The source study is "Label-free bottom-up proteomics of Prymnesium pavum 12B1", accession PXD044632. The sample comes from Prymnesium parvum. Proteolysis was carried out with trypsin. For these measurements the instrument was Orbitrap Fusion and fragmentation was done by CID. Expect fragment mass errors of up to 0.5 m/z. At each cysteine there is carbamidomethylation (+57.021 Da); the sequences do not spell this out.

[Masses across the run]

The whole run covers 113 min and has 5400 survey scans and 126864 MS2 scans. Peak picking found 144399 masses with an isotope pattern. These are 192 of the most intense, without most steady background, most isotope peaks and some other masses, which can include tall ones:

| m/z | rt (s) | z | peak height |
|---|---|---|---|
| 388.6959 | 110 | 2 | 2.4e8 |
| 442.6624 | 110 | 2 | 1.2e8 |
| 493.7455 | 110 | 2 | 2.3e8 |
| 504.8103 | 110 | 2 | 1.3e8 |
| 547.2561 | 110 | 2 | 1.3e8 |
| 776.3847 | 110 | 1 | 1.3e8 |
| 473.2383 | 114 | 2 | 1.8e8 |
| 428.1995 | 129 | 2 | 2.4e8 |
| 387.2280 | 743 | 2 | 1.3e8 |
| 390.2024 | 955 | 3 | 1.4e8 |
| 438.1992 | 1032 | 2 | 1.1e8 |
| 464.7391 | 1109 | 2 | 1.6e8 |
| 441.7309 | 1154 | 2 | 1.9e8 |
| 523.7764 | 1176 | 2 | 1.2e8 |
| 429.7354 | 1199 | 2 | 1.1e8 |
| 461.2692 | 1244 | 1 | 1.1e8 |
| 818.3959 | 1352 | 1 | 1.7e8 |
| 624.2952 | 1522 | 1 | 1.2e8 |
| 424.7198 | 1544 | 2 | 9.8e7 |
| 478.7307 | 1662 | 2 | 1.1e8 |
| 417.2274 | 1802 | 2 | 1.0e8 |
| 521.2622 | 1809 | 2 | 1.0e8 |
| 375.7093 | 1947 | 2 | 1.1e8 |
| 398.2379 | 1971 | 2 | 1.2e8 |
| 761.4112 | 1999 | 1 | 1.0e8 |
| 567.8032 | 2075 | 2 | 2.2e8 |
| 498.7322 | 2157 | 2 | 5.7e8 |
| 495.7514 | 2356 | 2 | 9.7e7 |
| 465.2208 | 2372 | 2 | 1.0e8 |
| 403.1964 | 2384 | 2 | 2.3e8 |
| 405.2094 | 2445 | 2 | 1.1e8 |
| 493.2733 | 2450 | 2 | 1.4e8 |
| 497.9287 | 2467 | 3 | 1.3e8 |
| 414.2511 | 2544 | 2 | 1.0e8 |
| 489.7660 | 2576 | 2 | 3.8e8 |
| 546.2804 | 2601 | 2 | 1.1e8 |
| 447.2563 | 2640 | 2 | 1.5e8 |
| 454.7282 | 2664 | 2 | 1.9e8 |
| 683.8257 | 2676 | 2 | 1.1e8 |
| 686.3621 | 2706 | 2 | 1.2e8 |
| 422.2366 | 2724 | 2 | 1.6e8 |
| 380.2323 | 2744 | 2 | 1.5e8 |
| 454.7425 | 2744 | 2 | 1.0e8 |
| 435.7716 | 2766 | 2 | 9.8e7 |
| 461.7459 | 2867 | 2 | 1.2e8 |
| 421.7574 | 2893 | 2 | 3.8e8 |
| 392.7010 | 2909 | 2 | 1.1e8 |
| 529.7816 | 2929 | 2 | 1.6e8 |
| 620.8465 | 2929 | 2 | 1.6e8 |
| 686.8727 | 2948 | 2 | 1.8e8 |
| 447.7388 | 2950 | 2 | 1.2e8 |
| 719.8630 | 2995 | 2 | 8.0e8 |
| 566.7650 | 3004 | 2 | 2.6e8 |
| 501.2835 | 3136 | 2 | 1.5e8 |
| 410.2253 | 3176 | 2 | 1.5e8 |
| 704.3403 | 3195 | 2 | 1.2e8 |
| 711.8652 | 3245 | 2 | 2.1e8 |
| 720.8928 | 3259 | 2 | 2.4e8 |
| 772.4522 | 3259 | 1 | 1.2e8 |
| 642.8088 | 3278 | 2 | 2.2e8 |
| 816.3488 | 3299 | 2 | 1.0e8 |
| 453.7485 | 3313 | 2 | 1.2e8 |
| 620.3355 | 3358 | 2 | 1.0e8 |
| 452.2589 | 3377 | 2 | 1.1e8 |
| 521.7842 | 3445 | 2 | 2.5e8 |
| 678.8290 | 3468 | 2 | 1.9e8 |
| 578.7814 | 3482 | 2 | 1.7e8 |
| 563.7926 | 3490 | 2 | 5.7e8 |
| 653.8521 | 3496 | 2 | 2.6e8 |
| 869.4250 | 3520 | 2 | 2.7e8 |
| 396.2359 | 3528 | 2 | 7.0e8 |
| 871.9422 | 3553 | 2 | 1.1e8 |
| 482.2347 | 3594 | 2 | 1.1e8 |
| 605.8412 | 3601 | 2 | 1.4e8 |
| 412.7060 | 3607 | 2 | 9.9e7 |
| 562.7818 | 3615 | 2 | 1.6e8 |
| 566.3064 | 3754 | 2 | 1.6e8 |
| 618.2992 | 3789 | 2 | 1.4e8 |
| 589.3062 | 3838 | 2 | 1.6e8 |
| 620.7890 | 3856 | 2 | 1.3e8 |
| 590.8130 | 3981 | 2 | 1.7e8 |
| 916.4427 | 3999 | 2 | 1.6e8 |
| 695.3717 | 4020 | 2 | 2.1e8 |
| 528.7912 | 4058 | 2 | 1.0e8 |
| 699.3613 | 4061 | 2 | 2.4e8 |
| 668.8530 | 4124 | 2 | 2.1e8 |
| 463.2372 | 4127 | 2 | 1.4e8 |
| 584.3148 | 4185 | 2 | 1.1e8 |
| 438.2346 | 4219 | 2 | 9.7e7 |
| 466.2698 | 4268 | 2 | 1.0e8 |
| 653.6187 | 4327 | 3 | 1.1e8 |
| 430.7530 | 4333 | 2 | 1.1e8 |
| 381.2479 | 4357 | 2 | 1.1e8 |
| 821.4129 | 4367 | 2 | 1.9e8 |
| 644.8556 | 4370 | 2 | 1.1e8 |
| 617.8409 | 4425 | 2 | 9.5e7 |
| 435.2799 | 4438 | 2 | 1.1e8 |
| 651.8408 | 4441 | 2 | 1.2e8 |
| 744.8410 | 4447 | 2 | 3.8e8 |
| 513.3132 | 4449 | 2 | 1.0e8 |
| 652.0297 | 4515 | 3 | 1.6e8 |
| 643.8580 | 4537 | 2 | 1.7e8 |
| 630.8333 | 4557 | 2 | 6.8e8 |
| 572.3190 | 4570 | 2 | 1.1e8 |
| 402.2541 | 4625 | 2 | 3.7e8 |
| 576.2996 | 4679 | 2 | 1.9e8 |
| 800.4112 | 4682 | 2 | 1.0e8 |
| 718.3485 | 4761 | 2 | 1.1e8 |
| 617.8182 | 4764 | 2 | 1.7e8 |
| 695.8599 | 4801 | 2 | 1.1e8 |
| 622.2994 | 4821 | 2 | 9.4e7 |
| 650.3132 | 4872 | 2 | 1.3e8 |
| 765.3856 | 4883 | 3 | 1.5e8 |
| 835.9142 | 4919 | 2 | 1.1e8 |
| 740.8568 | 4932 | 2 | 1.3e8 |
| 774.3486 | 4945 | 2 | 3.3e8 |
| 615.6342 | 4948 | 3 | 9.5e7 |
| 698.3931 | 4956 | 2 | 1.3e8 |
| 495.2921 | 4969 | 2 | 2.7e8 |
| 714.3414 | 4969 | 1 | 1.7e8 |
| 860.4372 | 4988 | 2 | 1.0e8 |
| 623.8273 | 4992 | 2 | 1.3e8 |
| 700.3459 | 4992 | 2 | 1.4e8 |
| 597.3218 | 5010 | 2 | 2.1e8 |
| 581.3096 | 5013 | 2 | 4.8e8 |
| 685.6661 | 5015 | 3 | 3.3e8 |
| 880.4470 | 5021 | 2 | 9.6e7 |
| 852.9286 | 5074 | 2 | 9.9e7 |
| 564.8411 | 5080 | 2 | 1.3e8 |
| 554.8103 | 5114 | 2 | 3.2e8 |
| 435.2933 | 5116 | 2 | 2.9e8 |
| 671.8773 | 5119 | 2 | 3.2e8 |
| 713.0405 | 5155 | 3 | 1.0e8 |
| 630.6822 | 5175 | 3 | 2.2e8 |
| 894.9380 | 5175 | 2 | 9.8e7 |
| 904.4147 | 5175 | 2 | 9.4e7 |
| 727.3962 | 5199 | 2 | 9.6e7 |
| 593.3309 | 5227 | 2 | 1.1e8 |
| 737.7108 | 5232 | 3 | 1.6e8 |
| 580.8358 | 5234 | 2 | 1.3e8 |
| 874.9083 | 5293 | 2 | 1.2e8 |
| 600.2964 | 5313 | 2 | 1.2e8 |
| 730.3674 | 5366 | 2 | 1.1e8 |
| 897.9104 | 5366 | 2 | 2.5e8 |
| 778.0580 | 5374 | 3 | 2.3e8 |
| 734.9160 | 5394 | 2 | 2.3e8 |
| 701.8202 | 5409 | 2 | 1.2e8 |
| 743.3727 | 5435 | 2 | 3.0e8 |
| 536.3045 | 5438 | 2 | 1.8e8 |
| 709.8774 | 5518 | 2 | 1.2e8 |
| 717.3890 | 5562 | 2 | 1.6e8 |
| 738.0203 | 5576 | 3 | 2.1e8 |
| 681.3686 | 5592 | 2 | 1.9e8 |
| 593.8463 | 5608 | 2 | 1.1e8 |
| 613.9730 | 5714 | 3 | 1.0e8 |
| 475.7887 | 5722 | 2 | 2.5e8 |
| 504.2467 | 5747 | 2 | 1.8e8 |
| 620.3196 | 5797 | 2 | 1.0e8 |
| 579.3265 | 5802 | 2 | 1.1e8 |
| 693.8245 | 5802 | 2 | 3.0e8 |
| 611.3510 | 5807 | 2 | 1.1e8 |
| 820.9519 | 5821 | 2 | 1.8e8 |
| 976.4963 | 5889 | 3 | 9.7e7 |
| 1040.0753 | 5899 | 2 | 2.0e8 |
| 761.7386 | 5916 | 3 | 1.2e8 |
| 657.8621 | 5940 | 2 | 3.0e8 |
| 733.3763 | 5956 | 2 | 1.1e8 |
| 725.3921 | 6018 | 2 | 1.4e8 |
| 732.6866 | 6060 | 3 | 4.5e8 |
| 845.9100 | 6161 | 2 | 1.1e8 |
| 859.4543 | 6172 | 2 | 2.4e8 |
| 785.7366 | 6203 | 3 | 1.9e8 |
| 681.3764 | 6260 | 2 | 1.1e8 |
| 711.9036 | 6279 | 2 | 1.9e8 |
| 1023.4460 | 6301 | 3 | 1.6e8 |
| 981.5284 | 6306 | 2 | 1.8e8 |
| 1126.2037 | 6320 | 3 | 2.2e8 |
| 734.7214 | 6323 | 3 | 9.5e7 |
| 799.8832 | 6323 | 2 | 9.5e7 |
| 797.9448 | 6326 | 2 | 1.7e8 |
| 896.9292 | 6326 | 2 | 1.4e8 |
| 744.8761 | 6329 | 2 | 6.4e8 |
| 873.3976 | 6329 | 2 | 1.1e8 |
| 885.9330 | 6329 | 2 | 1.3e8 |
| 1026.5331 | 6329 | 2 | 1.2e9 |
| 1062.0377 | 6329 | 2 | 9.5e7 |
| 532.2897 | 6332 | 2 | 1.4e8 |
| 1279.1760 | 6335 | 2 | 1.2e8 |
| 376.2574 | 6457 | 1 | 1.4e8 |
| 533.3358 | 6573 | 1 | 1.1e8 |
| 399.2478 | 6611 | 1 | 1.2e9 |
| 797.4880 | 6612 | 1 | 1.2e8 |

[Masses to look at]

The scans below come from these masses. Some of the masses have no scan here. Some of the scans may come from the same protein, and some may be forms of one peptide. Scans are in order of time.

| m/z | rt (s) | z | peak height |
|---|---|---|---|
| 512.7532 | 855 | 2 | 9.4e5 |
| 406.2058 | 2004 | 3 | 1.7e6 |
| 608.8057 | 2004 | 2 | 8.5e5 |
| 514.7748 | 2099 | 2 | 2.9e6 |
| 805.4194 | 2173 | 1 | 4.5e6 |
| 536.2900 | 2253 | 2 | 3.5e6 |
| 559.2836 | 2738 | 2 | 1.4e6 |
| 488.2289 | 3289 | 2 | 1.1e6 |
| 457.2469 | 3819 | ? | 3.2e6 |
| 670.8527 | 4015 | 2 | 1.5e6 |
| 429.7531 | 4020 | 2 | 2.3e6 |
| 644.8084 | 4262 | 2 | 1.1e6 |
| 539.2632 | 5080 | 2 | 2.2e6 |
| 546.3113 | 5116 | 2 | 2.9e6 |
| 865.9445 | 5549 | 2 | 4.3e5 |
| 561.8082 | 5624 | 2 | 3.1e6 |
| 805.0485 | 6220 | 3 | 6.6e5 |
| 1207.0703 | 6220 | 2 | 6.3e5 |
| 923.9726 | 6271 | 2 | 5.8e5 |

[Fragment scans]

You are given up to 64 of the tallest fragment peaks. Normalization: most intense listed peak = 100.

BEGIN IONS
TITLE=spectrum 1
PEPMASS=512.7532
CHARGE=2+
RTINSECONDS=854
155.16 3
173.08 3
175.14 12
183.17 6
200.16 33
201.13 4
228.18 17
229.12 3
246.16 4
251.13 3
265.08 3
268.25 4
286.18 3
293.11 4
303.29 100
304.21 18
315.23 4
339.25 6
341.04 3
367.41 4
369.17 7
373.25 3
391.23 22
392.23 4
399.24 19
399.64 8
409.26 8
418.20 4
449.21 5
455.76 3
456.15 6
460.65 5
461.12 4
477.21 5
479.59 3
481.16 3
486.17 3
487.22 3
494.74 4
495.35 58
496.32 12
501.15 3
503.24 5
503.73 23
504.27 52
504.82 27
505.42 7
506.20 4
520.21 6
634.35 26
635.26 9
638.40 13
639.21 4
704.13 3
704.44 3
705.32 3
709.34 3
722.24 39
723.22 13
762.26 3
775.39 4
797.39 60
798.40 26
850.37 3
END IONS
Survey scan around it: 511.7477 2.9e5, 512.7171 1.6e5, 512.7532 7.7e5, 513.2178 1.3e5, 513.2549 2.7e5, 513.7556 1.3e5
Labelled peaks:
ion	m/z
y2	303.29
y6	797.39
b6	722.24
a2	200.16
y6 iso1	798.40
y5	634.35
precursor-18^2+	503.73
b3	391.23
y6^2+	399.24
b2	228.18
b6 iso1	723.22
y1	175.14
y5 iso1	635.26
b4	520.21
b4-17	503.24
y3	418.20
b3 iso1	392.23
y2-17	286.18
b3-18	373.25
b7	850.37
What it could be:
1. NLYESDKR (confidence 99%)

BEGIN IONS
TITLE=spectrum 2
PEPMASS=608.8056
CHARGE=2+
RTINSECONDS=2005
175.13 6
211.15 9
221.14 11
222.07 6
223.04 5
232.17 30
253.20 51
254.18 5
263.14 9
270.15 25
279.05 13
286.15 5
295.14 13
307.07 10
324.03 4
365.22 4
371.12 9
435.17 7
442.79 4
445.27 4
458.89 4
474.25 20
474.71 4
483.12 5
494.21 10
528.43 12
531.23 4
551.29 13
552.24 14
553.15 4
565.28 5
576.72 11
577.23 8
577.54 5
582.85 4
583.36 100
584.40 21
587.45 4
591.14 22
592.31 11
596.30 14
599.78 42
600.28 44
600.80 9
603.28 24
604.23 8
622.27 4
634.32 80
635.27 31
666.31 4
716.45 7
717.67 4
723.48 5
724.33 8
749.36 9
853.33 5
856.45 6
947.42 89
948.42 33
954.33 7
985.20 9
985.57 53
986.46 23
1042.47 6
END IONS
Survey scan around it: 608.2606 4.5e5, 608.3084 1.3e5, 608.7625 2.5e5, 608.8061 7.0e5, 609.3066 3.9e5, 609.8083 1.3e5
Labelled peaks:
ion	m/z
b5	583.36
y8	947.42
y5	634.32
b8	985.57
b2-17	253.20
precursor-18^2+	600.28
y8 iso1	948.42
y5 iso1	635.27
y2	232.17
b2	270.15
b8 iso1	986.46
b5 iso1	584.40
y4	474.25
y9^2+	552.24
y6	749.36
y1	175.13
b9	1042.47
b7	856.45
b5-18	565.28
What it could be:
1. IRPTDCIEGR (confidence 99%)

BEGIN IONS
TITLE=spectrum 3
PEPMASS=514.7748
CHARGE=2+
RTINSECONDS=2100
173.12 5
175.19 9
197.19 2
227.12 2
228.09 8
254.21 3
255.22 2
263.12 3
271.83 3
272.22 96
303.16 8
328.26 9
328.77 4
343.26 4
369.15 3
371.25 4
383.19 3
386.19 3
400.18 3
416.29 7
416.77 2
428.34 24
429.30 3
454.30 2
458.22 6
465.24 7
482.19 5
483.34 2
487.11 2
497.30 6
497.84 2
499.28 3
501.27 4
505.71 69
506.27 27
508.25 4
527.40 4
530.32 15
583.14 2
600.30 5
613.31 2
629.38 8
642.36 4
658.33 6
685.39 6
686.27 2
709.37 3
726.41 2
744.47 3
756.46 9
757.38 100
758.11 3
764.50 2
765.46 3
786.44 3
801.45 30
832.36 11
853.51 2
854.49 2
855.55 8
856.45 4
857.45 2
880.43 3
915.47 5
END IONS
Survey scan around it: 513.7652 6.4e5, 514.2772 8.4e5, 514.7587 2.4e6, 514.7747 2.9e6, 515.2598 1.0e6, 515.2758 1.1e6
Labelled peaks:
ion	m/z
precursor-18^2+	505.71
y7	801.45
y4	530.32
y1	175.19
y2	303.16
y5	629.38
b2	228.09
y3	416.29
y8^2+	458.22
y8	915.47
b5-17	482.19
b4-17	383.19
y6	744.47
b5	499.28
b7-17	709.37
b4	400.18
b8	854.49
b6	613.31
b5-17 iso1	483.34
What it could be:
1. INGDVNIQR (confidence 99%)

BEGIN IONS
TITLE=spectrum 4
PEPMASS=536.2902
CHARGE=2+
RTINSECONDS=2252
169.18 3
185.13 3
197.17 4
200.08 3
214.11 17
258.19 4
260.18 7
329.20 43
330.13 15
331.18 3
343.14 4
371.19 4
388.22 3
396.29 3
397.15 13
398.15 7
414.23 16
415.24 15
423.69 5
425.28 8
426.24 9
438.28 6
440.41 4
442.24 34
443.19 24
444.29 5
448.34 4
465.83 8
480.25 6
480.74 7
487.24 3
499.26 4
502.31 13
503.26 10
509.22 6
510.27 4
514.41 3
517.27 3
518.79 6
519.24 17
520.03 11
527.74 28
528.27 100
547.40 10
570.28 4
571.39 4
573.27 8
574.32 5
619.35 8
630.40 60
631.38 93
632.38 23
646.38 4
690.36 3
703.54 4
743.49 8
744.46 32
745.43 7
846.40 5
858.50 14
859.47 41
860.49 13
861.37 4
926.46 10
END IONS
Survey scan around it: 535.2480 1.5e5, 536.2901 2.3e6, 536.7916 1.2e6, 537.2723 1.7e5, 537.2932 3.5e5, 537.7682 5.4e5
Labelled peaks:
ion	m/z
precursor-17^2+	528.27
y6	630.40
b3	329.20
b4	442.24
b2	214.11
a4	414.23
y8	858.50
y4	502.31
y7	743.49
b4-17	425.28
y5	573.27
y2	260.18
b5	499.26
b2-17	197.17
b6	570.28
y3-17	371.19
y3	388.22
What it could be:
1. VNDIGANQLK (confidence 99%)

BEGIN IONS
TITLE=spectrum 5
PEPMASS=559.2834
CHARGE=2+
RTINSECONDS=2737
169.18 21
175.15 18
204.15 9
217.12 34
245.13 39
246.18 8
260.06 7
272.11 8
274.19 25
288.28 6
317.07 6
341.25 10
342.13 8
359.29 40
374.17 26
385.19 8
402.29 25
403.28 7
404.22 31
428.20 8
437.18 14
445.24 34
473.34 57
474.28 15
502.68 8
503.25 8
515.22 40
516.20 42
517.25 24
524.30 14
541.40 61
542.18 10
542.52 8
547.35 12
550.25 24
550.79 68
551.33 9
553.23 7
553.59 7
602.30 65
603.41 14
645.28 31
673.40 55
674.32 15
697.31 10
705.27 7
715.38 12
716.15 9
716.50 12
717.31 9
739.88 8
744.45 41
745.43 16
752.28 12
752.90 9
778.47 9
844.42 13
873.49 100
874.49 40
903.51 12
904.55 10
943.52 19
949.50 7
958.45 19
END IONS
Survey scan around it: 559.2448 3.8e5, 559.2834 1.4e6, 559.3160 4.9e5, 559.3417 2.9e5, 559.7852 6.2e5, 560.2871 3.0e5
Labelled peaks:
ion	m/z
y8	873.49
y5	602.30
y4	473.34
y6	673.40
b5	516.20
y7	744.45
y8 iso1	874.49
b2	245.13
b4	445.24
a2	217.12
b6	645.28
b3	374.17
y3	402.29
y2	274.19
precursor-18^2+	550.25
b9	943.52
y1	175.15
y7 iso1	745.43
y4 iso1	474.28
y6 iso1	674.32
y5 iso1	603.41
y8^2+	437.18
b8	844.42
b7	716.50
y9^2+	502.68
y3-17	385.19
y3 iso1	403.28
What it could be:
1. LMEAAEAQVR (confidence 99%)

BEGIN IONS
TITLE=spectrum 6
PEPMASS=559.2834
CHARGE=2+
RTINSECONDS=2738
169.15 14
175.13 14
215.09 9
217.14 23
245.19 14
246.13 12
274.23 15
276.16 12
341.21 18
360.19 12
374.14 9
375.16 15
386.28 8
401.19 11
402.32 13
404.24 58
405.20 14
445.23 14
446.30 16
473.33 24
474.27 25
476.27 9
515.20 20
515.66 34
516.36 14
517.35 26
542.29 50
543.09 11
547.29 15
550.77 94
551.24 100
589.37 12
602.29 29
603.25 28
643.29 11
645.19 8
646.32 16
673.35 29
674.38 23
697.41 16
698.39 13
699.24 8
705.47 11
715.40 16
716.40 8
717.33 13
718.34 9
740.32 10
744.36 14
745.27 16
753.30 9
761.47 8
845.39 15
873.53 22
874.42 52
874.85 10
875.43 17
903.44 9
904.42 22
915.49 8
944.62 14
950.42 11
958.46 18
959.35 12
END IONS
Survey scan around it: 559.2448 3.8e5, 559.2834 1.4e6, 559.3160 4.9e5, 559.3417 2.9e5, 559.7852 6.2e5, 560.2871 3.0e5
The same precursor as scan 5 and at about the same time. Recurring here: scan 5's y1, y2, y3, y4, y5, y6, y7 and y8.
Labelled peaks:
ion	m/z
precursor-17^2+	551.24
precursor-18^2+	550.77
y6	673.35
y5	602.29
y4	473.33
a2	217.14
y8	873.53
y2	274.23
b4	445.23
y7	744.36
b2	245.19
y1	175.13
y3	402.32
b3	374.14
b6	645.19
What it could be:
1. LMEAAEAQVR (confidence 99%)

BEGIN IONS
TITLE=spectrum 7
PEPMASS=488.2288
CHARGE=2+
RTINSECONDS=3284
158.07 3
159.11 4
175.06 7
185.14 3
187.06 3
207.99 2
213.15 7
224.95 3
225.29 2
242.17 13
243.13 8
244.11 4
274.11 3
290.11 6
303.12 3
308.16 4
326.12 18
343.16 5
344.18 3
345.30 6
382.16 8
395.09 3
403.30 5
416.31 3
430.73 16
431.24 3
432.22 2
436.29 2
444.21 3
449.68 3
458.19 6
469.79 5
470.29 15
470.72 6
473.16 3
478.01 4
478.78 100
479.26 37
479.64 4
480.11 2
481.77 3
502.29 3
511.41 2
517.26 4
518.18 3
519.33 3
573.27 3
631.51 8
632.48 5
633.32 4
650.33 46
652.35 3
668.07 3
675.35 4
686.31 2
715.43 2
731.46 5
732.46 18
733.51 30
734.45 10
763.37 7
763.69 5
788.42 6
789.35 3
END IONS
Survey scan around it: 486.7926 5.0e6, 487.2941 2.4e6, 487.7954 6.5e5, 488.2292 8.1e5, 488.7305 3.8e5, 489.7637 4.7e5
Labelled peaks:
ion	m/z
precursor-18^2+	478.78
y5	650.33
b3	326.12
y7^2+	430.73
y1	175.06
b2	213.15
y6	763.37
y2	290.11
y3	403.30
b3-18	308.16
a2	185.14
y1-17	158.07
b5	573.27
b6	686.31
What it could be:
1. DPLCSLDR (confidence 99%)

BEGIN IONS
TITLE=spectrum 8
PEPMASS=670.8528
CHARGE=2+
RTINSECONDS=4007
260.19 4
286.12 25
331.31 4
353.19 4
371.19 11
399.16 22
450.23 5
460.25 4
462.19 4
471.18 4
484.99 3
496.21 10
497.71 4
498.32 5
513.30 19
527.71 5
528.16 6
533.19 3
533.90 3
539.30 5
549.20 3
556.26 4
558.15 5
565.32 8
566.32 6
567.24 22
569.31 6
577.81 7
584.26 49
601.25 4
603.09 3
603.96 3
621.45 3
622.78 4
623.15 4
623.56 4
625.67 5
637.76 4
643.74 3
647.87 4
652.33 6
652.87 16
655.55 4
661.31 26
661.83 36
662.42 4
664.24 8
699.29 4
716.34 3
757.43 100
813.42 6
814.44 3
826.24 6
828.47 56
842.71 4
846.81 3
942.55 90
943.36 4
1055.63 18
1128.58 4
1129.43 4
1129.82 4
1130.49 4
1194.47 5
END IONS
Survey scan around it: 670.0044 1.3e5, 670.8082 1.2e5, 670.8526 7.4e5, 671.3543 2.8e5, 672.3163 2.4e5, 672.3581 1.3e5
Labelled peaks:
ion	m/z
y7	757.43
y9	942.55
y8	828.47
b6	584.26
precursor-18^2+	661.83
b3	286.12
b4	399.16
b6-17	567.24
b5	513.30
y10	1055.63
a4	371.19
b5-17	496.21
y11^2+	577.81
y9 iso1	943.36
y3	331.31
y4	460.25
What it could be:
1. ADVINAPAEELAK (confidence 99%)

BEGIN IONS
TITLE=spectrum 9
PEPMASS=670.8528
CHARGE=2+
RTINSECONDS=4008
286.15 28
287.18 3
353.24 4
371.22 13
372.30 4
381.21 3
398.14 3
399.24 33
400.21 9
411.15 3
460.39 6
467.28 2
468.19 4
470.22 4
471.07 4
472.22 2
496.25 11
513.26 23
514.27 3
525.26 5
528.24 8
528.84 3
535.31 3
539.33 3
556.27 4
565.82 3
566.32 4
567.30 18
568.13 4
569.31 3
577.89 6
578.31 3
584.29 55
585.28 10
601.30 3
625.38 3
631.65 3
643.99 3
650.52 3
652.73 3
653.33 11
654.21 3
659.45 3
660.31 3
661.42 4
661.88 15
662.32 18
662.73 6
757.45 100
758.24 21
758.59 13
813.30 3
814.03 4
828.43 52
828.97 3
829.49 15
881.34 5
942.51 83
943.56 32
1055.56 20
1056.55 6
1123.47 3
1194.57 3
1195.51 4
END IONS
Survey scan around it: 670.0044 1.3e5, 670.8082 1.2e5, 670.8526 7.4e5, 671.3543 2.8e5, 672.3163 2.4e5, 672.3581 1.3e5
Same precursor as scan 8 and at about the same time. Recurring here: that scan's b5, b6, y4, y7, y8, y9, y10 and y11^2+.
Labelled peaks:
ion	m/z
y7	757.45
y9	942.51
b6	584.29
y8	828.43
b4	399.24
y9 iso1	943.56
b3	286.15
b5	513.26
y10	1055.56
b6-17	567.30
precursor-18^2+	661.88
a4	371.22
b5-17	496.25
a7	653.33
b6 iso1	585.28
b4 iso1	400.21
y10 iso1	1056.55
y11^2+	577.89
y4	460.39
b9	881.34
b6-18	566.32
a6	556.27
b6-17 iso1	568.13
b11	1123.47
b12	1194.57
b5 iso1	514.27
b4-18	381.21
What it could be:
1. ADVINAPAEELAK (confidence 99%)

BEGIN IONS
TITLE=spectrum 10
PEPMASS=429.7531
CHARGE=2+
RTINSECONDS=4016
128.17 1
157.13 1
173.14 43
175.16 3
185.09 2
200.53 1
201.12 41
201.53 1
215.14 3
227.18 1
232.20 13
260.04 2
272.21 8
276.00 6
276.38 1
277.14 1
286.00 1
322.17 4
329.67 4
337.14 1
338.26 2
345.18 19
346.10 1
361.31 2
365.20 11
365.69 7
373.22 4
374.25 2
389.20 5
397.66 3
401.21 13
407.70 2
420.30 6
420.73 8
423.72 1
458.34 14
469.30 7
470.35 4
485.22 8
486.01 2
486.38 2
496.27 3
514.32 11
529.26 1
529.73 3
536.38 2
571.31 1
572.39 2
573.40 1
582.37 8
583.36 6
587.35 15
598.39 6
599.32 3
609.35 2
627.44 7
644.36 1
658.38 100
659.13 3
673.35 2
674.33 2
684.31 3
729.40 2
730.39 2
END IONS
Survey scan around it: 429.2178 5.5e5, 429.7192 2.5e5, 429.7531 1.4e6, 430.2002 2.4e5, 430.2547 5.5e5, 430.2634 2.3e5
Labelled peaks:
ion	m/z
y6	658.38
a2	173.14
b2	201.12
y3	345.18
y5	587.35
y4	458.34
b4	401.21
y2	232.20
b5	514.32
b3	272.21
precursor-18^2+	420.73
b6	627.44
a4	373.22
y6^2+	329.67
b5-18	496.27
y1	175.16
b7	684.31
y2-17	215.14
b6-18	609.35
What it could be:
1. SIAEIIGR (confidence 99%)

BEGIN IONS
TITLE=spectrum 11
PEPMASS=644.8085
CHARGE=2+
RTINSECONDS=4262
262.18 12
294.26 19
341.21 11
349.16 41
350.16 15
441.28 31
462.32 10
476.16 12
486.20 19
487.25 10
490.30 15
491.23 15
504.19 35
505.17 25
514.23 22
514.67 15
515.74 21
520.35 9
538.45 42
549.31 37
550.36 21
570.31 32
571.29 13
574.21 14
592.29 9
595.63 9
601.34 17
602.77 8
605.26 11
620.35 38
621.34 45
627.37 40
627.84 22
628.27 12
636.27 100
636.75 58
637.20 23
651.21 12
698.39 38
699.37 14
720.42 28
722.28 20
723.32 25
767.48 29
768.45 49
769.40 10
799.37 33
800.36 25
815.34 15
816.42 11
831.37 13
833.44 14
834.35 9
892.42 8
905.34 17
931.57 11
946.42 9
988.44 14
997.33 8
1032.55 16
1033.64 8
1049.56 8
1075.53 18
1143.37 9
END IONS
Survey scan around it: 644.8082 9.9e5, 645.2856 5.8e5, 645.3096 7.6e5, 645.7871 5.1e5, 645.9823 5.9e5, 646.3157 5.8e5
Labelled peaks:
ion	m/z
precursor-18^2+	636.27
precursor-17^2+	636.75
y3	349.16
y6	620.35
y5	549.31
b4-18	504.19
y7	767.48
b6-17	723.32
b6-18	722.28
y2	262.18
b5-18	651.21
b3-18	341.21
y4	462.32
What it could be:
1. EQTYFASLSSR (confidence 99%)

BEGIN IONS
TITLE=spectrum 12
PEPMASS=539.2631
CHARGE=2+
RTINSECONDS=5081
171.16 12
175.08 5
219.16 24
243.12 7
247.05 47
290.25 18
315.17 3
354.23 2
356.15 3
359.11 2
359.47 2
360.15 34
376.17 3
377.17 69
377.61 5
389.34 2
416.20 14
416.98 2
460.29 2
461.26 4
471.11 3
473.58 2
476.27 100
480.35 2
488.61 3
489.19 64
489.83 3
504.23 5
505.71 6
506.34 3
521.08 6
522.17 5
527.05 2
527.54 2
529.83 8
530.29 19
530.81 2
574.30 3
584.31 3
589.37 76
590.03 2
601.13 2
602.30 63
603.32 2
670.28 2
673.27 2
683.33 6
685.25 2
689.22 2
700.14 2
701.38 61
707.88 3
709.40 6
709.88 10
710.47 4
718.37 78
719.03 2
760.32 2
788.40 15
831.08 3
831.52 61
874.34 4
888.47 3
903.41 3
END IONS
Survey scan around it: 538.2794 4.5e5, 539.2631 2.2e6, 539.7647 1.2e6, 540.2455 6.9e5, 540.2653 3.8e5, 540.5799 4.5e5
Labelled peaks:
ion	m/z
y4	476.27
y6	718.37
y5	589.37
y3	377.17
b4	489.19
b5	602.30
y7	831.52
b6	701.38
b2	247.05
b3	360.15
a2	219.16
precursor-18^2+	530.29
y2	290.25
b7	788.40
y7^2+	416.20
b6-18	683.33
y1	175.08
a4	461.26
b8	903.41
a5	574.30
b5-18	584.31
b4-18	471.11
b5 iso1	603.32
What it could be:
1. DMLEIVSDR (confidence 99%)

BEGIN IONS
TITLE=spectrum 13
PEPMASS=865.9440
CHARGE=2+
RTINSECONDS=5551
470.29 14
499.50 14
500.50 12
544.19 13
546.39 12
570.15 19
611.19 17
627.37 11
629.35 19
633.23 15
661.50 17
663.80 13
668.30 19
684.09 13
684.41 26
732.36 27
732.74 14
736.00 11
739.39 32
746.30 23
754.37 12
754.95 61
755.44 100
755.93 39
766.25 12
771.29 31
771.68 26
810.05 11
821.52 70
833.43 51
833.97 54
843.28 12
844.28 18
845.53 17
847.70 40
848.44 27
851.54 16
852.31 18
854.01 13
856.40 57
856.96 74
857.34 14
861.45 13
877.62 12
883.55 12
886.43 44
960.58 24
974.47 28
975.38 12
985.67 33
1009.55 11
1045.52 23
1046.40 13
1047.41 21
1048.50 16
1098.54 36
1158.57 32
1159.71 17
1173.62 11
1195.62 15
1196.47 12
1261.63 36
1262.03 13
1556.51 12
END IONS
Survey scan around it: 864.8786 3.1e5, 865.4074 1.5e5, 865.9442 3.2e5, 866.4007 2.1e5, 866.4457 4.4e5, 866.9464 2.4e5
Labelled peaks:
ion	m/z
precursor-18^2+	856.96
y9	886.43
y11	1098.54
y12	1261.63
y10	985.67
y8	771.29
y7	684.41
b8	960.58
b6	746.30
b9	1047.41
y5	570.15
b9 iso1	1048.50
b5	633.23
y4	499.50
b4	470.29
y8-17	754.37
y6	627.37
What it could be:
1. LPCVYLVDSGGANLPR (confidence 99%)

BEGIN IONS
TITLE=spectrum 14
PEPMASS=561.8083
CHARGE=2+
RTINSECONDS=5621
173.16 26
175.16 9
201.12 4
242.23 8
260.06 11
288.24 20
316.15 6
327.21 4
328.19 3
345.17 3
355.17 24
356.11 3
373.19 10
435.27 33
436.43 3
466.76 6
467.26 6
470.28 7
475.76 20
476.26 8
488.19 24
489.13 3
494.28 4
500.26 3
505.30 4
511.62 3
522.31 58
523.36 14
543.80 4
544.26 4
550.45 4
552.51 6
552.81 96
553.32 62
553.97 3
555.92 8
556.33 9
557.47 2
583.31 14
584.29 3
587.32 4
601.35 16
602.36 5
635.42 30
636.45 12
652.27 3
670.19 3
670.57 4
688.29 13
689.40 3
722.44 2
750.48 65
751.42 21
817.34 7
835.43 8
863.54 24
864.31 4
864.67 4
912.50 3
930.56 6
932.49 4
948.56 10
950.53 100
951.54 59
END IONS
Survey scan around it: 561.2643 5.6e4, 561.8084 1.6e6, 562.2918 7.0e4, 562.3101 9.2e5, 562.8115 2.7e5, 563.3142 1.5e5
Labelled peaks:
ion	m/z
y8	950.53
precursor-18^2+	552.81
y6	750.48
y8 iso1	951.54
y4	522.31
y3	435.27
y5	635.42
b2	173.16
b5	488.19
b4-18	355.17
y7	863.54
y6 iso1	751.42
y2	288.24
y8^2+	475.76
b6	601.35
b6-18	583.31
y4 iso1	523.36
b7	688.29
y5 iso1	636.45
b3	260.06
b4	373.19
b9	948.56
y1	175.16
b8	835.43
b3-18	242.23
b5-18	470.28
b8-18	817.34
b9-18	930.56
b6 iso1	602.36
y4-17	505.30
y8-18	932.49
b4-18 iso1	356.11
y3 iso1	436.43
b7 iso1	689.40
b5 iso1	489.13
b6-18 iso1	584.29
a4	345.17
What it could be:
1. TASLDLSFIR (confidence 99%)

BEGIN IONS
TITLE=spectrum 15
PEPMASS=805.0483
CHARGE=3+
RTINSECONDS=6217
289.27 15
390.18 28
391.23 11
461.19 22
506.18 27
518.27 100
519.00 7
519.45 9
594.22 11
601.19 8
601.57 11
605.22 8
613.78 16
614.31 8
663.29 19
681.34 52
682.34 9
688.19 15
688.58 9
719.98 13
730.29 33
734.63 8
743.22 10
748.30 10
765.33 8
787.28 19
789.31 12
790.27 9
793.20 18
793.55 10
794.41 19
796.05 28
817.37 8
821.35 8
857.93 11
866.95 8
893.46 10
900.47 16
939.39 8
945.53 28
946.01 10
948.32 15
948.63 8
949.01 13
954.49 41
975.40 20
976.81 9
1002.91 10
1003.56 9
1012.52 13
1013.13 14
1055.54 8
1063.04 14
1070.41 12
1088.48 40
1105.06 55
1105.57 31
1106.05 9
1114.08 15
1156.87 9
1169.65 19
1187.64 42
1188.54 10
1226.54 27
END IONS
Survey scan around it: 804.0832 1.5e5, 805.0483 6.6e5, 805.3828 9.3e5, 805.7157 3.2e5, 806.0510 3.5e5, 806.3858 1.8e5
Labelled peaks:
ion	m/z
y6	518.27
y22-18^2+	1105.06
y7	681.34
b12	1187.64
y9	954.49
b11	1088.48
b15^2+	730.29
y4	390.18
y12	1226.54
b5	506.18
y5	461.19
b10	975.40
y8	794.41
y11 or b12-18	1169.65
y13^2+ or y7-18	663.29
y12^2+ or b13-18^2+	613.78
y22^2+	1114.08
y3	289.27
b21^2+	1063.04
y14^2+	719.98
b8	789.31
b12^2+	594.22
b17-18^2+	857.93
b12 iso1	1188.54
y7 iso1	682.34
y10	1055.54
b18-18^2+	939.39
b18^2+	948.63
b17^2+	866.95
What it could be:
1. SVGFDPADSVIVGNTCLYGATGGR (confidence 99%)

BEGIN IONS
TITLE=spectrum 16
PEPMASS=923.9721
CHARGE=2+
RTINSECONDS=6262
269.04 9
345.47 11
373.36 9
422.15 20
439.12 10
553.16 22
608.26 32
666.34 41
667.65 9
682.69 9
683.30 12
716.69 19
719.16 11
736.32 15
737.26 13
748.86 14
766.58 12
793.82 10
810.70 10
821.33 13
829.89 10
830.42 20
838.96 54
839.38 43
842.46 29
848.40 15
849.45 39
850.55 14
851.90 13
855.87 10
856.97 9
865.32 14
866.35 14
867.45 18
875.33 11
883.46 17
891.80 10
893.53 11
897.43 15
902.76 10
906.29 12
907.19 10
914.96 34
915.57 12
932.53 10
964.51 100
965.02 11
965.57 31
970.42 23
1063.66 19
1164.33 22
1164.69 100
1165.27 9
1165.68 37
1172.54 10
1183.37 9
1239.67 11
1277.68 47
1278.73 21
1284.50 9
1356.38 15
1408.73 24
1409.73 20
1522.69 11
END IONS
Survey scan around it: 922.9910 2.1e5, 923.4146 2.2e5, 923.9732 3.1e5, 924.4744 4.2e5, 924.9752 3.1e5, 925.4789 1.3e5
Labelled peaks:
ion	m/z
y10	1164.69
y8	964.51
y15^2+	838.96
y11	1277.68
b7-17	666.34
y7	849.45
precursor-18^2+	914.96
y5	608.26
y12	1408.73
b6-17	553.16
y11 iso1	1278.73
b5-17	422.15
y12 iso1	1409.73
y9	1063.66
y16^2+	867.45
b9	883.46
y6	736.32
y7 iso1	850.55
b7	683.30
b12	1239.67
y13	1522.69
b5	439.12
What it could be:
1. LGPGNMITVDLQTGQFR (confidence 99%)

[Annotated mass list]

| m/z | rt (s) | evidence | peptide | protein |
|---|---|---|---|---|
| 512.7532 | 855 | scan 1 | NLYESDKR | glutamate synthase (ferredoxin) (A0AB34JWX6) |
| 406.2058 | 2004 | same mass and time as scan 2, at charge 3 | IRPTDCIEGR | glutamate synthase (ferredoxin) (A0AB34JWX6) |
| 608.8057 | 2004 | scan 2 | IRPTDCIEGR | glutamate synthase (ferredoxin) (A0AB34JWX6) |
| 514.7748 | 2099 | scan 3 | INGDVNIQR | glutamate synthase (ferredoxin) (A0AB34JWX6) |
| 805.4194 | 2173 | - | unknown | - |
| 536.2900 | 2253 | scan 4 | VNDIGANQLK | glutamate synthase (ferredoxin) (A0AB34JWX6) |
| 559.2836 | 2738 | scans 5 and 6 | LMEAAEAQVR | glutamate synthase (ferredoxin) (A0AB34JWX6) |
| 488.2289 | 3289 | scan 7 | DPLCSLDR | glutamate synthase (ferredoxin) (A0AB34JWX6) |
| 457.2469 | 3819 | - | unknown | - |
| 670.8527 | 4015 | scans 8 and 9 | ADVINAPAEELAK | glutamate synthase (ferredoxin) (A0AB34JWX6) |
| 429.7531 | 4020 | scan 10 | SIAEIIGR | glutamate synthase (ferredoxin) (A0AB34JWX6) |
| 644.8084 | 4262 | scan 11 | EQTYFASLSSR | glutamate synthase (ferredoxin) (A0AB34JWX6) |
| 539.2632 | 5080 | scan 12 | DMLEIVSDR | glutamate synthase (ferredoxin) (A0AB34JWX6) |
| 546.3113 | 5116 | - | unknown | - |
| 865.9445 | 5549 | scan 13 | LPCVYLVDSGGANLPR | methylcrotonoyl-CoA carboxylase (A0AB34JWH3) |
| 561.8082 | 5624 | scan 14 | TASLDLSFIR | glutamate synthase (ferredoxin) (A0AB34JWX6) |
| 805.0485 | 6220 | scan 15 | SVGFDPADSVIVGNTCLYGATGGR | glutamate synthase (ferredoxin) (A0AB34JWX6) |
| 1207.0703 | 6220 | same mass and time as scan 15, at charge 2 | SVGFDPADSVIVGNTCLYGATGGR | glutamate synthase (ferredoxin) (A0AB34JWX6) |
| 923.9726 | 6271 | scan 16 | LGPGNMITVDLQTGQFR | glutamate synthase (ferredoxin) (A0AB34JWX6) |

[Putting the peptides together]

- Scans 1, 2, 3, 4, 5, 6, 7, 8, 9, 10, 11, 12, 14, 15 and 16: 13 peptides of glutamate synthase (ferredoxin) (AB1Y20_015122, A0AB34JWX6). These scans cover residues 237-247, 327-334, 450-466, 592-604, 650-659, 741-748, 906-914, 1254-1261, 1275-1284, 1408-1441 and 1513-1531 of its 1612 residues.